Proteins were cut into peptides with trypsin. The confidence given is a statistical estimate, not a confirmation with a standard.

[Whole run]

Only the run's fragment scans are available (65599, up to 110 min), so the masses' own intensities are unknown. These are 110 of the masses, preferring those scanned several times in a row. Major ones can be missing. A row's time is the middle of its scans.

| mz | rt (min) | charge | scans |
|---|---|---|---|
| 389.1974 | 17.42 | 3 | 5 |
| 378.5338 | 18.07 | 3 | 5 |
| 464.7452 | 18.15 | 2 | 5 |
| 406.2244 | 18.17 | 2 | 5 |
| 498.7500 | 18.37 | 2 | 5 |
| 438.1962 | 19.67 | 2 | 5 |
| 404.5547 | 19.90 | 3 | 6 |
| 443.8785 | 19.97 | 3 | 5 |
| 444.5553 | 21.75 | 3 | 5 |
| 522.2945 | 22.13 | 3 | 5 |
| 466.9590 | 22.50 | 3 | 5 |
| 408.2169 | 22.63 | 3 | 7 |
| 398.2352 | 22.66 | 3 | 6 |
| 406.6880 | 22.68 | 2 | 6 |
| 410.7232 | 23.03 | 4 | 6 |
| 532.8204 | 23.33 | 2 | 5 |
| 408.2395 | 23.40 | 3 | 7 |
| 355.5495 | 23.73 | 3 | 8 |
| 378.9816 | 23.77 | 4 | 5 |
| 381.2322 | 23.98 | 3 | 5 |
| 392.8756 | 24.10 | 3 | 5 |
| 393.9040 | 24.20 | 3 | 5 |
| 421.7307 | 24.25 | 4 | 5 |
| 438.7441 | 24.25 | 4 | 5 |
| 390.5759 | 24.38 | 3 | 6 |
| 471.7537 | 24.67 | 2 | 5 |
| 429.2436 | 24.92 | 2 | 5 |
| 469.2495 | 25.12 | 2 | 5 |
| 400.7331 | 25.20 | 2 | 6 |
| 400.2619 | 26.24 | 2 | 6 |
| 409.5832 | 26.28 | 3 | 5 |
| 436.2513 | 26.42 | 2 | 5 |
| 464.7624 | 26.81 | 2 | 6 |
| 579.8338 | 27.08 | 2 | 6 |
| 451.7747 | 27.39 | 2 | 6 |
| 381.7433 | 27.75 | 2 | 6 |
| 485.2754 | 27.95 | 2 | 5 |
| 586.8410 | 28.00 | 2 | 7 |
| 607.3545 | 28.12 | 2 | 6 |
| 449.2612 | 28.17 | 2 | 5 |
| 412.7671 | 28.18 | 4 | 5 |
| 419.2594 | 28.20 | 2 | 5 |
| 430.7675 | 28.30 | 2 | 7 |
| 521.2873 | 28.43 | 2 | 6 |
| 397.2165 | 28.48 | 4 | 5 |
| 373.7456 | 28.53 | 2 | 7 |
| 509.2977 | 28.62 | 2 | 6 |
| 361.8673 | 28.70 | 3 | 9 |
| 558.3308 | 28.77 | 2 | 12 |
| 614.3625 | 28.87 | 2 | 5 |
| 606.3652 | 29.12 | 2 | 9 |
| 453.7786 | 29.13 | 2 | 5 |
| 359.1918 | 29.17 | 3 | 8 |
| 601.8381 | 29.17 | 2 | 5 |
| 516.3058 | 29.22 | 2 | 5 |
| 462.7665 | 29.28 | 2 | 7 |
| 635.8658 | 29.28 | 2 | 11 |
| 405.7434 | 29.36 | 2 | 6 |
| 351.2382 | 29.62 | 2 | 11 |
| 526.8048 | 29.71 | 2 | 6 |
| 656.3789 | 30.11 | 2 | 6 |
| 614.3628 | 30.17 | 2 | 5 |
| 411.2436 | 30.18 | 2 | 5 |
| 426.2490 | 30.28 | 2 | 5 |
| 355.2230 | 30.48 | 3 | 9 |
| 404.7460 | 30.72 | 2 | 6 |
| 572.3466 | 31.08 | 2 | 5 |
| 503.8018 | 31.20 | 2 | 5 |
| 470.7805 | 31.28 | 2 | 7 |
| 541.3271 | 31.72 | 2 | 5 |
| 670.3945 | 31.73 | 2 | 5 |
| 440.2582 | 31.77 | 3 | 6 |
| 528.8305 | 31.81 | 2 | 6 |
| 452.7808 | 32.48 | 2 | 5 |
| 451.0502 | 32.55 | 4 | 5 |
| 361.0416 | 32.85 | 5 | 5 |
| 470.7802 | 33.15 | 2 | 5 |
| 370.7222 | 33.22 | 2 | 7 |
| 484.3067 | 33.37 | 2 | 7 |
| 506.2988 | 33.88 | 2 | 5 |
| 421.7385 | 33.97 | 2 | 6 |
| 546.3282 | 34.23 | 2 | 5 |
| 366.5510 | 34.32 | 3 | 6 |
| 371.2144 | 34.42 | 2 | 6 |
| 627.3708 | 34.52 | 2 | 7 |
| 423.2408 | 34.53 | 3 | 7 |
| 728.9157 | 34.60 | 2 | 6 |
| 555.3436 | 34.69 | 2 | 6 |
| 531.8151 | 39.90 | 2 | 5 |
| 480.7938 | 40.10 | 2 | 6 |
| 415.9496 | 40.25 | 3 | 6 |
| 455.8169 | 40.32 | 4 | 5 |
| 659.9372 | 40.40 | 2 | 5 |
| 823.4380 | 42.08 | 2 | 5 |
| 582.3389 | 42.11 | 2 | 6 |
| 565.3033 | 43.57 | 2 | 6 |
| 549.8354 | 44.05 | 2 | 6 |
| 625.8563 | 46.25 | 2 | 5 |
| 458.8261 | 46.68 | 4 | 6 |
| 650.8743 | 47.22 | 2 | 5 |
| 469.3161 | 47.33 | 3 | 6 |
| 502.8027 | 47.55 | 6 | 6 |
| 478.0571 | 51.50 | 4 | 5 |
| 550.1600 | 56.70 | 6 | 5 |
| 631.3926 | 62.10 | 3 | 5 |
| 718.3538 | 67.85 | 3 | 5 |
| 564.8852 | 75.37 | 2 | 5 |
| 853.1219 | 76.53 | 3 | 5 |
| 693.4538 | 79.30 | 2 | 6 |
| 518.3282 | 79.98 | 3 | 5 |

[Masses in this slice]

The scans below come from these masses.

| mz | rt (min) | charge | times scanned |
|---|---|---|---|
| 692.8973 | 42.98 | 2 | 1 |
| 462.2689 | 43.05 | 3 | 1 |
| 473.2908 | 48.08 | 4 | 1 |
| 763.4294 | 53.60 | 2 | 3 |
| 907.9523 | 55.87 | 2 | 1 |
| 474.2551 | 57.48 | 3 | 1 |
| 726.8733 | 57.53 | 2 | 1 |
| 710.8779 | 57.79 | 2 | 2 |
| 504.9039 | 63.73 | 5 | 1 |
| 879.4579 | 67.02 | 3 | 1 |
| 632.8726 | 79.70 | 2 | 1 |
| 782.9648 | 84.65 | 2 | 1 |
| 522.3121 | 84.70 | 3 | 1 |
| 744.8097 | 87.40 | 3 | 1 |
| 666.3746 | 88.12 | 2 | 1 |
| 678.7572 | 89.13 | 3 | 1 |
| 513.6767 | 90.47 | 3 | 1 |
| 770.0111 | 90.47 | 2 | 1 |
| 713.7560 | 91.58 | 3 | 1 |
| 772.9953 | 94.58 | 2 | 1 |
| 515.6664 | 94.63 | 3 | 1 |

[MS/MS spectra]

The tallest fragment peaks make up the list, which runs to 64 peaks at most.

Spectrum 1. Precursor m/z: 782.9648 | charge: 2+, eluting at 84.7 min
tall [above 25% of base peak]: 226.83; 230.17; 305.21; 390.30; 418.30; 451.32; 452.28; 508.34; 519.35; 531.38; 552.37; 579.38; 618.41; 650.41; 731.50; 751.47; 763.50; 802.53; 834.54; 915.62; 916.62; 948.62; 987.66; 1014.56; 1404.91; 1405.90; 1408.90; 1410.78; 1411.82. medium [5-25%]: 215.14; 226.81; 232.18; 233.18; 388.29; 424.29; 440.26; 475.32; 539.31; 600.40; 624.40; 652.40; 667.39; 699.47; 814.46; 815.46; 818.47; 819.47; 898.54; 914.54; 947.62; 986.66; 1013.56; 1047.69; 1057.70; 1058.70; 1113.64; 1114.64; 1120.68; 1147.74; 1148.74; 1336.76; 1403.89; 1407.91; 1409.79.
Annotated peaks: 451.32 = y1, 552.37 = y2, 667.39 = y3, 814.46 = y4, 1113.64 = y7, 452.28 = b1, 539.31 = b2, 652.40 = b3, 751.47 = b4, 898.54 = b5, 1013.56 = b6, 424.29 = a1, 624.40 = a3, 305.21 = intact tag
Hits:
1) (tmtpro)-FSLVFDTK(tmtpro), probability 0.90
Further peaks fit a co-eluting peptide: (tmtpro)-LTVIALAAGK(tmtpro)/2 at m/z 783.02, with 508.34 = y2, 519.35 = b2, 579.38 = y3, 618.41 = b3, 650.41 = y4, 731.50 = b4, 763.50 = y5, 802.53 = b5, 834.54 = y6, 915.62 = b6, 947.62 = y7, 986.66 = b7, 1147.74 = y9

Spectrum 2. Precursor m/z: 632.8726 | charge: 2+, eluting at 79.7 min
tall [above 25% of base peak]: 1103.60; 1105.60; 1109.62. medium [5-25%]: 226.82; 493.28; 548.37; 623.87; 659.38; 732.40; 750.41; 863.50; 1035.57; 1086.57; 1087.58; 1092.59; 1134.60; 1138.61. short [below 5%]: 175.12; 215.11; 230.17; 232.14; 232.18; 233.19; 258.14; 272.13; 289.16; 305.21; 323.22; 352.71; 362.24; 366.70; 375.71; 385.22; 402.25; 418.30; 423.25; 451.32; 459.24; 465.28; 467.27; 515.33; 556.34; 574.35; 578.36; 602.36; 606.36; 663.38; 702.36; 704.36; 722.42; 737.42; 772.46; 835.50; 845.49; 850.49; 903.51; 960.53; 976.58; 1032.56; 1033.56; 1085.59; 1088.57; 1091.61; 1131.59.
Annotated peaks: 175.12 = y1, 232.14 = y2, 289.16 = y3, 402.25 = y4, 515.33 = y5, 602.36 = y6, 659.38 = y7, 772.46 = y8, 903.51 = y9, 362.24 = b1, 493.28 = b2, 606.36 = b3, 663.38 = b4, 750.41 = b5, 863.50 = b6, 976.58 = b7, 215.11 = y2-NH3, 272.13 = y3-NH3, 385.22 = y4-NH3, 732.40 = b5-H2O, 845.49 = b6-H2O, 465.28 = a2, 578.36 = a3, 722.42 = a5, 835.50 = a6, 623.87 = precursor-H2O^2+, 258.14 = int. LGS, 305.21 = intact tag
Hits:
1) (tmtpro)-GMLGSLLGGR, probability 0.99

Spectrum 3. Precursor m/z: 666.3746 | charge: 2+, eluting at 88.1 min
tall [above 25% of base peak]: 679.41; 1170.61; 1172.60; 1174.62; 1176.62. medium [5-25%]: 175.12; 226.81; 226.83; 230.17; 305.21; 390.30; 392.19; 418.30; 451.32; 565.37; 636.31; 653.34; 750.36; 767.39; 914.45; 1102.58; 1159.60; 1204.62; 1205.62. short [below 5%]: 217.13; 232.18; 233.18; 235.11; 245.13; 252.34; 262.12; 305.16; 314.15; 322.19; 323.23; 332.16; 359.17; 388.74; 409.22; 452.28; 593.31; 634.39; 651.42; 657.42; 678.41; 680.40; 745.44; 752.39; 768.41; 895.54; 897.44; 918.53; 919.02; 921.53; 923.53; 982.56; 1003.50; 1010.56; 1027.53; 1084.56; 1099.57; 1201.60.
Annotated peaks: 175.12 = y1, 322.19 = y2, 409.22 = y3, 653.34 = y5, 767.39 = y6, 914.45 = y7, 418.30 = b1, 565.37 = b2, 679.41 = b3, 923.53 = b5, 1010.56 = b6, 305.16 = y2-NH3, 392.19 = y3-NH3, 636.31 = y5-NH3, 750.36 = y6-NH3, 390.30 = a1, 651.42 = a3, 895.54 = a5, 982.56 = a6, 314.15 = int. PFS-H2O, 332.16 = int. PFS, 359.17 = int. FNP, 305.21 = intact tag
Hits:
1) (tmtpro)-LFNPFSFR, probability 0.99

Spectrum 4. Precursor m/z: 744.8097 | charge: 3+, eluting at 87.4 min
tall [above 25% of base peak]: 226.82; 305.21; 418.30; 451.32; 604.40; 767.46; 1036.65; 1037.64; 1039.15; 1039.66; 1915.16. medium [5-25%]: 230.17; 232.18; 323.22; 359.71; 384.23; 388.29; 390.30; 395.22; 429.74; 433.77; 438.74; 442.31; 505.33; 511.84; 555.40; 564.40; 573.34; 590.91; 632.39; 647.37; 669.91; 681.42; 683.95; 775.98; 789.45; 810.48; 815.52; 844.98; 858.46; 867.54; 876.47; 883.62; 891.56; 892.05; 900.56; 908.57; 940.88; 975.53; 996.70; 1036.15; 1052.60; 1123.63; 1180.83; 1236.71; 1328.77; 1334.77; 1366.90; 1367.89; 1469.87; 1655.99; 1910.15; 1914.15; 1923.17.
Annotated peaks: 451.32 = y1, 883.62 = y2, 442.31 = y2^2+, 996.70 = y3, 555.40 = y4^2+, 1180.83 = y5, 590.91 = y5^2+, 1366.90 = y7, 683.95 = y7^2+, 418.30 = b1, 505.33 = b2, 604.40 = b3, 767.46 = b4, 1052.60 = b7, 1123.63 = b8, 1236.71 = b9, 891.56 = b11^2+, 390.30 = a1, 305.21 = intact tag, 892.05 = b11^2+ iso1
Hits:
1) (tmtpro)-ISVYVADALLK(tmtpro)K(tmtpro), probability 0.99

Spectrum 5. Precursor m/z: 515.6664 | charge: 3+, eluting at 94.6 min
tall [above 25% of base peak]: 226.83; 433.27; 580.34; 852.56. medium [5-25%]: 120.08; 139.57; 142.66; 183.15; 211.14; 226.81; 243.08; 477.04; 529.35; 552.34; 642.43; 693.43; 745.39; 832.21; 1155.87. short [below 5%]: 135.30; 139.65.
Annotated peaks: 529.35 = y4, 642.43 = y5, 852.56 = y7, 433.27 = b1, 580.34 = b2, 693.43 = b3, 552.34 = a2, 183.15 = int. LP-CO, 211.14 = int. LP, 120.08 = imm. F
Hits:
1) (tmtpro)-QFLPLIQLLR, probability 0.99

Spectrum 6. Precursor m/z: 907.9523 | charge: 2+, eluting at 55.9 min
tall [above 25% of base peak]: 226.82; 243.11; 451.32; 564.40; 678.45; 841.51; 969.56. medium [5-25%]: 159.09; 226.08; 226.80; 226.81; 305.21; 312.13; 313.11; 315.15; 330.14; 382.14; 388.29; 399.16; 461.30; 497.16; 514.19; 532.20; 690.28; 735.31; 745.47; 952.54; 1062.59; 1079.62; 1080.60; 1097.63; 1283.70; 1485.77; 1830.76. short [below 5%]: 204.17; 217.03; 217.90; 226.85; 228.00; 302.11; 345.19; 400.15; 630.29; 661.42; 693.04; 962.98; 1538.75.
Annotated peaks: 451.32 = y1, 564.40 = y2, 678.45 = y3, 841.51 = y4, 969.56 = y5, 1097.63 = y6, 1283.70 = y7, 1485.77 = y9, 243.11 = b2, 330.14 = b3, 532.20 = b5, 661.42 = y3-NH3, 952.54 = y5-NH3, 1080.60 = y6-NH3, 226.08 = b2-NH3, 312.13 = b3-H2O, 313.11 = b3-NH3, 399.16 = b4-H2O, 400.15 = b4-NH3, 514.19 = b5-H2O, 302.11 = int. DW, 315.15 = int. WQ, 159.09 = imm. W, 305.21 = intact tag
Hits:
1) NQSSDWQQYNIK(tmtpro), probability 0.99

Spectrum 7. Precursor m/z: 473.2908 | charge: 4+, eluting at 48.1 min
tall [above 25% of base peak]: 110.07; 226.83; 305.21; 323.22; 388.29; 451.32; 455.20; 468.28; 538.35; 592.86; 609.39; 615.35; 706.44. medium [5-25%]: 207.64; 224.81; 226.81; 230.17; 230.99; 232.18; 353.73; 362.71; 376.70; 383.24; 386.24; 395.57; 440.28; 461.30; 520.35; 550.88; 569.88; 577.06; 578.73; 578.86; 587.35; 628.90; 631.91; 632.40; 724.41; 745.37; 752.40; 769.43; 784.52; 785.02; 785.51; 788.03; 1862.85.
Annotated peaks: 451.32 = y1, 538.35 = y2, 609.39 = y3, 706.44 = y4, 353.73 = y4^2+, 569.88 = y5^2+, 468.28 = b1, 615.35 = b2, 752.40 = b3, 376.70 = b3^2+, 592.86 = b4^2+, 395.57 = b4^3+, 440.28 = a1, 587.35 = a2, 724.41 = a3, 110.07 = imm. H, 305.21 = intact tag
Hits:
1) (tmtpro)-YFHK(tmtpro)PASK(tmtpro), probability 0.99

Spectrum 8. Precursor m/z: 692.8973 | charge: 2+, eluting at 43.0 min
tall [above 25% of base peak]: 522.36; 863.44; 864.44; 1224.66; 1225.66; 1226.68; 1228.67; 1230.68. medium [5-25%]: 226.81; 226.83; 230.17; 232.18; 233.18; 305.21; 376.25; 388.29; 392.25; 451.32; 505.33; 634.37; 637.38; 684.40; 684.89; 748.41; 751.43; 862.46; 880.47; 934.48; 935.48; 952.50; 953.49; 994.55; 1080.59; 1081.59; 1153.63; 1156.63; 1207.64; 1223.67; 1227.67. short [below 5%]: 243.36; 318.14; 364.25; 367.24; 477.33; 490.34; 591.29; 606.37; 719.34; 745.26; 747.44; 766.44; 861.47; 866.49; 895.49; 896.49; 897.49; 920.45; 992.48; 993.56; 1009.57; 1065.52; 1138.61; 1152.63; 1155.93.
Annotated peaks: 451.32 = y1, 522.36 = y2, 637.38 = y3, 751.43 = y4, 880.47 = y5, 993.56 = y6, 392.25 = b1, 505.33 = b2, 634.37 = b3, 748.41 = b4, 863.44 = b5, 934.48 = b6, 862.46 = y5-H2O, 364.25 = a1, 477.33 = a2, 606.37 = a3, 305.21 = intact tag, 864.44 = b5 iso1, 935.48 = b6 iso1
Hits:
1) (tmtpro)-SLENDAK(tmtpro), probability 0.99

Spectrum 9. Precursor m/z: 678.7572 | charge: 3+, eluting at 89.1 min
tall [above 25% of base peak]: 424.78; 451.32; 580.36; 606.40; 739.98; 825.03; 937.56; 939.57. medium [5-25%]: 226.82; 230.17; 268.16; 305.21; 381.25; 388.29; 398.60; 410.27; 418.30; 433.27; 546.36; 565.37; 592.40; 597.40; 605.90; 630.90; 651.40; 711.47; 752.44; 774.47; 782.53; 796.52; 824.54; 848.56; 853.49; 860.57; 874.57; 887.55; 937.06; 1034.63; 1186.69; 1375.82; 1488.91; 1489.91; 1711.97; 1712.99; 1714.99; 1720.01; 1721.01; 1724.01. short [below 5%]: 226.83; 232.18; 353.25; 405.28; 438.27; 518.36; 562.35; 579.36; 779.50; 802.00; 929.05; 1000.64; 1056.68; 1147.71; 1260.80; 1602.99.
Annotated peaks: 848.56 = y4, 424.78 = y4^2+, 1034.63 = y6, 1147.71 = y7, 1260.80 = y8, 630.90 = y8^2+, 1375.82 = y9, 1488.91 = y10, 433.27 = b1, 546.36 = b2, 774.47 = b4, 887.55 = b5, 1000.64 = b6, 1186.69 = b8, 405.28 = a1, 518.36 = a2, 305.21 = intact tag, 1489.91 = y10 iso1
Hits:
1) (tmtpro)-QILDLLADIQK(tmtpro)R, probability 0.99
Further peaks fit a co-eluting peptide: (tmtpro)-LFLTK(tmtpro)PLGIGVLTTAEK(tmtpro)/4 at m/z 679.18, with 451.32 = y1, 565.37 = b2, 580.36 = y2, 651.40 = y3, 752.44 = y4, 779.50 = b4, 853.49 = y5

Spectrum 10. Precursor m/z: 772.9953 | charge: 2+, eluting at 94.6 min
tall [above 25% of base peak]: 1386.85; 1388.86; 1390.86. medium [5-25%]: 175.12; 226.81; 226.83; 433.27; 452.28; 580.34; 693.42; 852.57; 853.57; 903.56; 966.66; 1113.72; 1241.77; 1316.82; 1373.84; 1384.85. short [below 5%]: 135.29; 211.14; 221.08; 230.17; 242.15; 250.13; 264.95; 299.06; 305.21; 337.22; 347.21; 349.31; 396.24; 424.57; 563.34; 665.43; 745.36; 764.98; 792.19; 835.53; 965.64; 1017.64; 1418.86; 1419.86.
Same neutral mass as scan 5, in a different charge state and at about the same time. The peaks in common include scan 5's b1, b2, b3 and y7.
Annotated peaks: 175.12 = y1, 852.57 = y7, 965.64 = y8, 433.27 = b1, 580.34 = b2, 693.42 = b3, 903.56 = b5, 835.53 = y7-NH3, 665.43 = a3, 305.21 = intact tag
Hits:
1) (tmtpro)-QFLPLIQLLR, probability 0.99

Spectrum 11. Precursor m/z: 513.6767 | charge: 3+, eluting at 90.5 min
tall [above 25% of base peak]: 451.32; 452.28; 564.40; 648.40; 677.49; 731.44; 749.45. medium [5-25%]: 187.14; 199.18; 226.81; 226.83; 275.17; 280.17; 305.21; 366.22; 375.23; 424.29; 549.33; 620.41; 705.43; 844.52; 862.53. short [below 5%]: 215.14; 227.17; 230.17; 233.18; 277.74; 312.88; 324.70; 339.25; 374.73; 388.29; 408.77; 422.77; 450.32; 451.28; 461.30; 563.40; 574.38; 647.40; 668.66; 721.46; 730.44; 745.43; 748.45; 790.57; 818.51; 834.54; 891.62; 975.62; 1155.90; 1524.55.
Annotated peaks: 451.32 = y1, 564.40 = y2, 677.49 = y3, 339.25 = y3^2+, 790.57 = y4, 891.62 = y5, 452.28 = b1, 549.33 = b2, 648.40 = b3, 749.45 = b4, 862.53 = b5, 975.62 = b6, 731.44 = b4-H2O, 844.52 = b5-H2O, 424.29 = a1, 620.41 = a3, 721.46 = a4, 834.54 = a5, 187.14 = int. TI-CO, 199.18 = int. IL-CO, 215.14 = int. TI, 227.17 = int. IL, 305.21 = intact tag
Hits:
1) (tmtpro)-FPVTILLK(tmtpro), probability 0.99

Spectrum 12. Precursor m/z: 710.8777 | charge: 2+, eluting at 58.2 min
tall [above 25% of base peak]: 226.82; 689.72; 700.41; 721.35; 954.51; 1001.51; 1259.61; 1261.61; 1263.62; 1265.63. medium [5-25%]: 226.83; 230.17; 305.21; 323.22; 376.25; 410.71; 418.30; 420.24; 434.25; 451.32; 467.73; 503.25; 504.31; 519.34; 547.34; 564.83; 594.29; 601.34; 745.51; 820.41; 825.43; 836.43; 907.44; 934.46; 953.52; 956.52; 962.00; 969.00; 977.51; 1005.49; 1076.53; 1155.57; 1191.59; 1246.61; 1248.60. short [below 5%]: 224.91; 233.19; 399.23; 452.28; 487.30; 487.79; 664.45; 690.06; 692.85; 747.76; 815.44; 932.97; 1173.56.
Annotated peaks: 487.30 = y5, 601.34 = y6, 700.41 = y7, 815.44 = y8, 1001.51 = y9, 420.24 = b1, 721.35 = b3, 820.41 = b4, 934.46 = b5, 1005.49 = b6, 1076.53 = b7, 399.23 = y4-NH3, 305.21 = intact tag
Hits:
1) (tmtpro)-DWDVNAAAVR, probability 0.99

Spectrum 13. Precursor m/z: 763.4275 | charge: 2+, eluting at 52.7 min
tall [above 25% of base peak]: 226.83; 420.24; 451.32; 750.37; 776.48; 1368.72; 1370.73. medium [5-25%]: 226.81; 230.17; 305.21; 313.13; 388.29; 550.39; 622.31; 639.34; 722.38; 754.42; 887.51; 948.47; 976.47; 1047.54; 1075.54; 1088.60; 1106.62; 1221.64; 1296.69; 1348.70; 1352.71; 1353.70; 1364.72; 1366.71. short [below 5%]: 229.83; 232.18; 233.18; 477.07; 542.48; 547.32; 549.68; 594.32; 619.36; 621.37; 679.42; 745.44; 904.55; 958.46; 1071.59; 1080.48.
Annotated peaks: 451.32 = y1, 550.39 = y2, 679.42 = y3, 776.48 = y4, 904.55 = y5, 1106.62 = y6, 420.24 = b1, 622.31 = b2, 750.37 = b3, 976.47 = b5, 1075.54 = b6, 887.51 = y5-NH3, 1088.60 = y6-H2O, 958.46 = b5-H2O, 594.32 = a2, 722.38 = a3, 948.47 = a5, 1047.54 = a6, 754.42 = precursor-H2O^2+, 305.21 = intact tag
Hits:
1) (tmtpro)-DW(ox)QPEVK(tmtpro), probability 0.90

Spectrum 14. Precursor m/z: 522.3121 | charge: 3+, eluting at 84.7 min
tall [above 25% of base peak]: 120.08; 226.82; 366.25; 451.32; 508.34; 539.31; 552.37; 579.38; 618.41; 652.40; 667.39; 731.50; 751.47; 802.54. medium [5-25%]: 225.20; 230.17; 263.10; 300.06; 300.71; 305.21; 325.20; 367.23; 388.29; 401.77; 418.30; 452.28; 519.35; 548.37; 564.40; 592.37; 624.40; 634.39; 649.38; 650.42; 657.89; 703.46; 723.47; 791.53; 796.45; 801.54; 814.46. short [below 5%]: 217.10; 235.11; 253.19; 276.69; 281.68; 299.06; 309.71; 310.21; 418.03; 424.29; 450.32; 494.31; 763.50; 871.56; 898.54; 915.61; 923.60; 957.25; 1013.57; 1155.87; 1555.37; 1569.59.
Same neutral mass as scan 1, at another charge and at about the same time. Shared peaks include that scan's b3, b4, b5, b6, y1, y2, y3 and y4.
Annotated peaks: 451.32 = y1, 552.37 = y2, 276.69 = y2^2+, 667.39 = y3, 814.46 = y4, 452.28 = b1, 539.31 = b2, 652.40 = b3, 751.47 = b4, 898.54 = b5, 1013.57 = b6, 649.38 = y3-H2O, 325.20 = y3-H2O^2+, 796.45 = y4-H2O, 634.39 = b3-H2O, 424.29 = a1, 624.40 = a3, 723.47 = a4, 235.11 = int. FD-CO, 263.10 = int. FD, 120.08 = imm. F, 305.21 = intact tag
Hits:
1) (tmtpro)-FSLVFDTK(tmtpro), probability 0.99
Further peaks fit a co-eluting peptide: (tmtpro)-LTVIALAAGK(tmtpro)/3 at m/z 522.35, with 508.34 = y2, 519.35 = b2, 579.38 = y3, 618.41 = b3, 650.42 = y4, 731.50 = b4, 763.50 = y5, 802.54 = b5, 915.61 = b6

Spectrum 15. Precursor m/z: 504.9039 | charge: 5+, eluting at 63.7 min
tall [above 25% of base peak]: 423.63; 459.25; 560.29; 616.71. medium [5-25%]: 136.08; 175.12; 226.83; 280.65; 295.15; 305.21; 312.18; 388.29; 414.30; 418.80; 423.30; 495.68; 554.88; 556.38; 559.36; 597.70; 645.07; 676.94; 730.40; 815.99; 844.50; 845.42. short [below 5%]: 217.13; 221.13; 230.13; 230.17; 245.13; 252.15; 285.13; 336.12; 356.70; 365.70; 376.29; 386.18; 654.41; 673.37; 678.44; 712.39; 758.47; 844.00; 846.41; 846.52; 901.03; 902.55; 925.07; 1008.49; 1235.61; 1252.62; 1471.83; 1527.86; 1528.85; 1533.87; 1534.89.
Annotated peaks: 175.12 = y1, 312.18 = y2, 459.25 = y3, 230.13 = y3^2+, 560.29 = y4, 280.65 = y4^2+, 673.37 = y5, 730.40 = y6, 365.70 = y6^2+, 845.42 = y7, 1008.49 = y8, 1252.62 = y10, 418.80 = b2^2+, 423.63 = b3^3+, 559.36 = b6^3+, 597.70 = b7^3+, 616.71 = b8^3+, 654.41 = b9^3+, 295.15 = y2-NH3, 712.39 = y6-H2O, 356.70 = y6-H2O^2+, 376.29 = a1, 217.13 = int. PF-CO, 245.13 = int. PF, 285.13 = int. FH, 336.12 = int. YDG, 386.18 = int. TFH, 136.08 = imm. Y, 305.21 = intact tag
Hits:
1) (tmtpro)-VK(tmtpro)K(tmtpro)PFYDGLTFHR, probability 0.99

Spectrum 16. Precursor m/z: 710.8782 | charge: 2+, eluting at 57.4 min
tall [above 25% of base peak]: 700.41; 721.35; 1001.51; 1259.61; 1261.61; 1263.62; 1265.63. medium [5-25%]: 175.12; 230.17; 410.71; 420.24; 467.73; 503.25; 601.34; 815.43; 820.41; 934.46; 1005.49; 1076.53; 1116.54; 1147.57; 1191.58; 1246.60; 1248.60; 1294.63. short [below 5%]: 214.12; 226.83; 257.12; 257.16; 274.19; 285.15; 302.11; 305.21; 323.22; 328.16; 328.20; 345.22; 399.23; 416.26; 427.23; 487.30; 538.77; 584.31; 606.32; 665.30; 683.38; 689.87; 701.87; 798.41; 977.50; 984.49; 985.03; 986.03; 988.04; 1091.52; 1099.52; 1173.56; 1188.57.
Same precursor as scan 12. The peaks in common include scan 12's b5, b6, b7, y5, y6, y7, y8 and y9.
Annotated peaks: 175.12 = y1, 274.19 = y2, 345.22 = y3, 416.26 = y4, 487.30 = y5, 601.34 = y6, 700.41 = y7, 815.43 = y8, 1001.51 = y9, 420.24 = b1, 606.32 = b2, 721.35 = b3, 820.41 = b4, 934.46 = b5, 1005.49 = b6, 1076.53 = b7, 1147.57 = b8, 257.16 = y2-NH3, 328.20 = y3-NH3, 399.23 = y4-NH3, 584.31 = y6-NH3, 683.38 = y7-NH3, 798.41 = y8-NH3, 984.49 = y9-NH3, 977.50 = a6, 701.87 = precursor-H2O^2+, 214.12 = int. VN, 257.12 = int. NAA, 285.15 = int. VNA, 302.11 = int. WD, 328.16 = int. NAAA, 305.21 = intact tag
Hits:
1) (tmtpro)-DWDVNAAAVR, probability 0.99

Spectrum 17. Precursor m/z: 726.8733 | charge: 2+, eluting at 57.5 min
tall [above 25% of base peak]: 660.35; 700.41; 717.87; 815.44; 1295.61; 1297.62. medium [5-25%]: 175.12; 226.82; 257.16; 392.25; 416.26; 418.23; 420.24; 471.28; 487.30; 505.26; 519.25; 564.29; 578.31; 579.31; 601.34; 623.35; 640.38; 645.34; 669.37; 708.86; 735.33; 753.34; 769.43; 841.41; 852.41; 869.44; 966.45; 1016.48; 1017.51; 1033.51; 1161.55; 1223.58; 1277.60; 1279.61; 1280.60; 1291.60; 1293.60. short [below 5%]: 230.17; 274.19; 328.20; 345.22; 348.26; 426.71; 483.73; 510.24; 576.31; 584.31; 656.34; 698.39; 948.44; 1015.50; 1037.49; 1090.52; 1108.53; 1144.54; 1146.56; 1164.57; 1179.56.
Against scan 16, this peptide measures about 31.99 Da heavier. Recurring here: scan 16's y1, y2, y3, y4, y5, y6, y7 and y8. Shifted by that mass: scan 16's b3 to 753.34, b4 to 852.41, b5 to 966.45, b6 to 1037.49, b7 to 1108.53.
Annotated peaks: 175.12 = y1, 274.19 = y2, 345.22 = y3, 416.26 = y4, 487.30 = y5, 601.34 = y6, 700.41 = y7, 815.44 = y8, 1033.51 = y9, 420.24 = b1, 753.34 = b3, 852.41 = b4, 966.45 = b5, 1037.49 = b6, 1108.53 = b7, 1179.56 = b8, 257.16 = y2-NH3, 328.20 = y3-NH3, 584.31 = y6-NH3, 1015.50 = y9-H2O, 1016.48 = y9-NH3, 735.33 = b3-H2O, 948.44 = b5-H2O, 1090.52 = b7-H2O, 1161.55 = b8-H2O, 392.25 = a1, 717.87 = precursor-H2O^2+
Hits:
1) (tmtpro)-DW(diox)DVNAAAVR, probability 0.90

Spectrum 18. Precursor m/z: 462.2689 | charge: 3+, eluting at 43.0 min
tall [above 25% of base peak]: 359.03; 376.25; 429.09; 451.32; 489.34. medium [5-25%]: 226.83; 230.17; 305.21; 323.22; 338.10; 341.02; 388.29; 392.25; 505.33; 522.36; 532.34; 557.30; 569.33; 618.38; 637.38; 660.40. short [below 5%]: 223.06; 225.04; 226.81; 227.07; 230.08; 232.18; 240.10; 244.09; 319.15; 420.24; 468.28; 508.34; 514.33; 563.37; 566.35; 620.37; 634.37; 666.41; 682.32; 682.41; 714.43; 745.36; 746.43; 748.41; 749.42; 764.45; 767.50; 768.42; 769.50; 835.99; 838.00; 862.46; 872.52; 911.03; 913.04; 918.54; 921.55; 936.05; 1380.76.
The same neutral mass as scan 8, in a different charge state and at about the same time. Recurring here: that scan's b1, b2, b3, b4, y1, y2 and y3.
Annotated peaks: 451.32 = y1, 522.36 = y2, 637.38 = y3, 392.25 = b1, 505.33 = b2, 634.37 = b3, 748.41 = b4, 862.46 = y5-H2O, 305.21 = intact tag
Hits:
1) (tmtpro)-SLENDAK(tmtpro), probability 0.98

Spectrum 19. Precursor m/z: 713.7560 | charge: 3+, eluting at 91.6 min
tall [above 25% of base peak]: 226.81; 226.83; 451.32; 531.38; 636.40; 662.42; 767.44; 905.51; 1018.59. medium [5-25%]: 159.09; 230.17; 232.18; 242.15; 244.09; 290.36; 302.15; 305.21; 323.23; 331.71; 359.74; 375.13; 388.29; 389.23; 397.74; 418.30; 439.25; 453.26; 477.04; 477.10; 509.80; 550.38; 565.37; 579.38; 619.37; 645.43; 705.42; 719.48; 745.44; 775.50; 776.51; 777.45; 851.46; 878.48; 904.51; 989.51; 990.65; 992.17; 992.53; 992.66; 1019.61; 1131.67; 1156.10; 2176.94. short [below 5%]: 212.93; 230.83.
Annotated peaks: 451.32 = y1, 579.38 = y2, 636.40 = y3, 767.44 = y4, 418.30 = b1, 531.38 = b2, 662.42 = b3, 777.45 = b4, 905.51 = b5, 1018.59 = b6, 1131.67 = b7, 619.37 = y3-NH3, 878.48 = y5-NH3, 242.15 = int. QI, 244.09 = int. DQ, 375.13 = int. MDQ, 305.21 = intact tag
Hits:
1) (tmtpro)-LIMDQIILQMGQK(tmtpro), probability 0.99

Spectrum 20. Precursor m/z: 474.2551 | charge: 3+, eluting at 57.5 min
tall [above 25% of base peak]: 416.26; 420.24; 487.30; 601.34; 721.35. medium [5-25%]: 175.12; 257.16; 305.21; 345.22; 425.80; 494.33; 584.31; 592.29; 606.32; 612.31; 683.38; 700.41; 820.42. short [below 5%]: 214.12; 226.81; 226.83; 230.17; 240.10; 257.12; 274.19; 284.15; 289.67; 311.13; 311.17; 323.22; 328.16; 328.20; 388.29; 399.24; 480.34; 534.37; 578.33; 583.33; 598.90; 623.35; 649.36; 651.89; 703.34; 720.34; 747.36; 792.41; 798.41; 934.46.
The same neutral mass as scan 16, in a different charge state and at about the same time. Recurring here: scan 16's b5, y1, y2, y3, y4, y5, y6 and y7.
Annotated peaks: 175.12 = y1, 274.19 = y2, 345.22 = y3, 416.26 = y4, 487.30 = y5, 601.34 = y6, 700.41 = y7, 420.24 = b1, 606.32 = b2, 721.35 = b3, 820.42 = b4, 934.46 = b5, 257.16 = y2-NH3, 328.20 = y3-NH3, 399.24 = y4-NH3, 584.31 = y6-NH3, 683.38 = y7-NH3, 798.41 = y8-NH3, 703.34 = b3-H2O, 578.33 = a2, 214.12 = int. VN, 257.12 = int. NAA, 328.16 = int. NAAA, 305.21 = intact tag
Hits:
1) (tmtpro)-DWDVNAAAVR, probability 0.99

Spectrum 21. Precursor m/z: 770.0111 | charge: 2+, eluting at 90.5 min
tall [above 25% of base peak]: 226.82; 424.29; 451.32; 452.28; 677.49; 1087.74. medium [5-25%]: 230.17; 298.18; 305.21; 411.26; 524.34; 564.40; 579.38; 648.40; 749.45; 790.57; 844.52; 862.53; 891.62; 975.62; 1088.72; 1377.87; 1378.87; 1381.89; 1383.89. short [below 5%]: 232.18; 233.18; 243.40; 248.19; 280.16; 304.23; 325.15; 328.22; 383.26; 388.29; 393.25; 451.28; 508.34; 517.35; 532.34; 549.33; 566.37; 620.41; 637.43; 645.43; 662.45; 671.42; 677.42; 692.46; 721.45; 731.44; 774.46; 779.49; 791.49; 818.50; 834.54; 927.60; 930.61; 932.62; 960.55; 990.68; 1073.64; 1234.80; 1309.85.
Same neutral mass as scan 11, at another charge and at about the same time. Recurring here: scan 11's b4, b5, b6, y1, y2, y3, y4 and y5.
Annotated peaks: 451.32 = y1, 564.40 = y2, 677.49 = y3, 790.57 = y4, 891.62 = y5, 990.68 = y6, 1087.74 = y7, 452.28 = b1, 549.33 = b2, 648.40 = b3, 749.45 = b4, 862.53 = b5, 975.62 = b6, 731.44 = b4-H2O, 844.52 = b5-H2O, 424.29 = a1, 620.41 = a3, 721.45 = a4, 834.54 = a5, 280.16 = int. PVT-H2O, 298.18 = int. PVT, 328.22 = int. TIL, 411.26 = int. PVTI, 524.34 = int. PVTIL, 637.43 = int. PVTILL, 305.21 = intact tag
Hits:
1) (tmtpro)-FPVTILLK(tmtpro), probability 0.99

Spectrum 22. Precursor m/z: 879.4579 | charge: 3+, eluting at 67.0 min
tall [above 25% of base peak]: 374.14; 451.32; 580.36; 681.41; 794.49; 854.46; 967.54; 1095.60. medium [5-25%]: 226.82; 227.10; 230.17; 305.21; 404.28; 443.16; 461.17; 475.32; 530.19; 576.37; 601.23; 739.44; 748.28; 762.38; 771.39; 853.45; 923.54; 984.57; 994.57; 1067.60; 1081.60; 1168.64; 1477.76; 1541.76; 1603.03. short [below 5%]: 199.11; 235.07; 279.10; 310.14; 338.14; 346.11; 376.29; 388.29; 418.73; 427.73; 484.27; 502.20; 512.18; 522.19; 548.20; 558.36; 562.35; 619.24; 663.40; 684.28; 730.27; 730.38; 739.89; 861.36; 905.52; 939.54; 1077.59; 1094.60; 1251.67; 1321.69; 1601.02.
Annotated peaks: 451.32 = y1, 580.36 = y2, 681.41 = y3, 794.49 = y4, 923.54 = y5, 994.57 = y6, 1081.60 = y7, 1168.64 = y8, 1541.76 = y11, 771.39 = y11^2+, 404.28 = b1, 475.32 = b2, 576.37 = b3, 854.46 = b5, 967.54 = b6, 1095.60 = b7, 1321.69 = b9, 562.35 = y2-H2O, 663.40 = y3-H2O, 905.52 = y5-H2O, 1251.67 = y9-CH4SO, 1477.76 = y11-CH4SO, 762.38 = y11-H2O^2+, 558.36 = b3-H2O, 1077.59 = b7-H2O, 376.29 = a1, 939.54 = a6, 1067.60 = a7, 199.11 = int. PE-CO, 227.10 = int. PE, 235.07 = int. M(ox)S, 279.10 = int. YD, 374.14 = int. PEM(ox), 461.17 = int. PEM(ox)S, 502.20 = int. QPEM(ox), 548.20 = int. PEM(ox)SS, 619.24 = int. PEM(ox)SSA, 305.21 = intact tag
Hits:
1) (tmtpro)-VATYDLQPEM(ox)SSAELTEK(tmtpro), probability 0.99

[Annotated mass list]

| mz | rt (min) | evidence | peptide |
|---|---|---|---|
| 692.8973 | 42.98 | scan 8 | (tmtpro)-SLENDAK(tmtpro) |
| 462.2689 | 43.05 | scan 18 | (tmtpro)-SLENDAK(tmtpro) |
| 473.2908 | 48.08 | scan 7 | (tmtpro)-YFHK(tmtpro)PASK(tmtpro) |
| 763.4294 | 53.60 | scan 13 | (tmtpro)-DW(ox)QPEVK(tmtpro) |
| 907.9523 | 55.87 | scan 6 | NQSSDWQQYNIK(tmtpro) |
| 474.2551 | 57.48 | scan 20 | (tmtpro)-DWDVNAAAVR |
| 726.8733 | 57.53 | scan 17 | (tmtpro)-DW(diox)DVNAAAVR |
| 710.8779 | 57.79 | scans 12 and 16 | (tmtpro)-DWDVNAAAVR |
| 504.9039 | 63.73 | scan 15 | (tmtpro)-VK(tmtpro)K(tmtpro)PFYDGLTFHR |
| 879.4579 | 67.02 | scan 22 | (tmtpro)-VATYDLQPEM(ox)SSAELTEK(tmtpro) |
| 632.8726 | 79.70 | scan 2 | (tmtpro)-GMLGSLLGGR |
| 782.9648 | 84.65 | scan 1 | (tmtpro)-FSLVFDTK(tmtpro) |
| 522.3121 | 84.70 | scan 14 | (tmtpro)-FSLVFDTK(tmtpro) |
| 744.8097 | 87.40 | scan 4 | (tmtpro)-ISVYVADALLK(tmtpro)K(tmtpro) |
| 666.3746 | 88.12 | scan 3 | (tmtpro)-LFNPFSFR |
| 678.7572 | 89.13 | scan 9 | (tmtpro)-QILDLLADIQK(tmtpro)R |
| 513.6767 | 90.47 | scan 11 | (tmtpro)-FPVTILLK(tmtpro) |
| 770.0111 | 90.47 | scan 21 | (tmtpro)-FPVTILLK(tmtpro) |
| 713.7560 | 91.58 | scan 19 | (tmtpro)-LIMDQIILQMGQK(tmtpro) |
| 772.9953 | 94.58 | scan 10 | (tmtpro)-QFLPLIQLLR |
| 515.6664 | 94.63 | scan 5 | (tmtpro)-QFLPLIQLLR |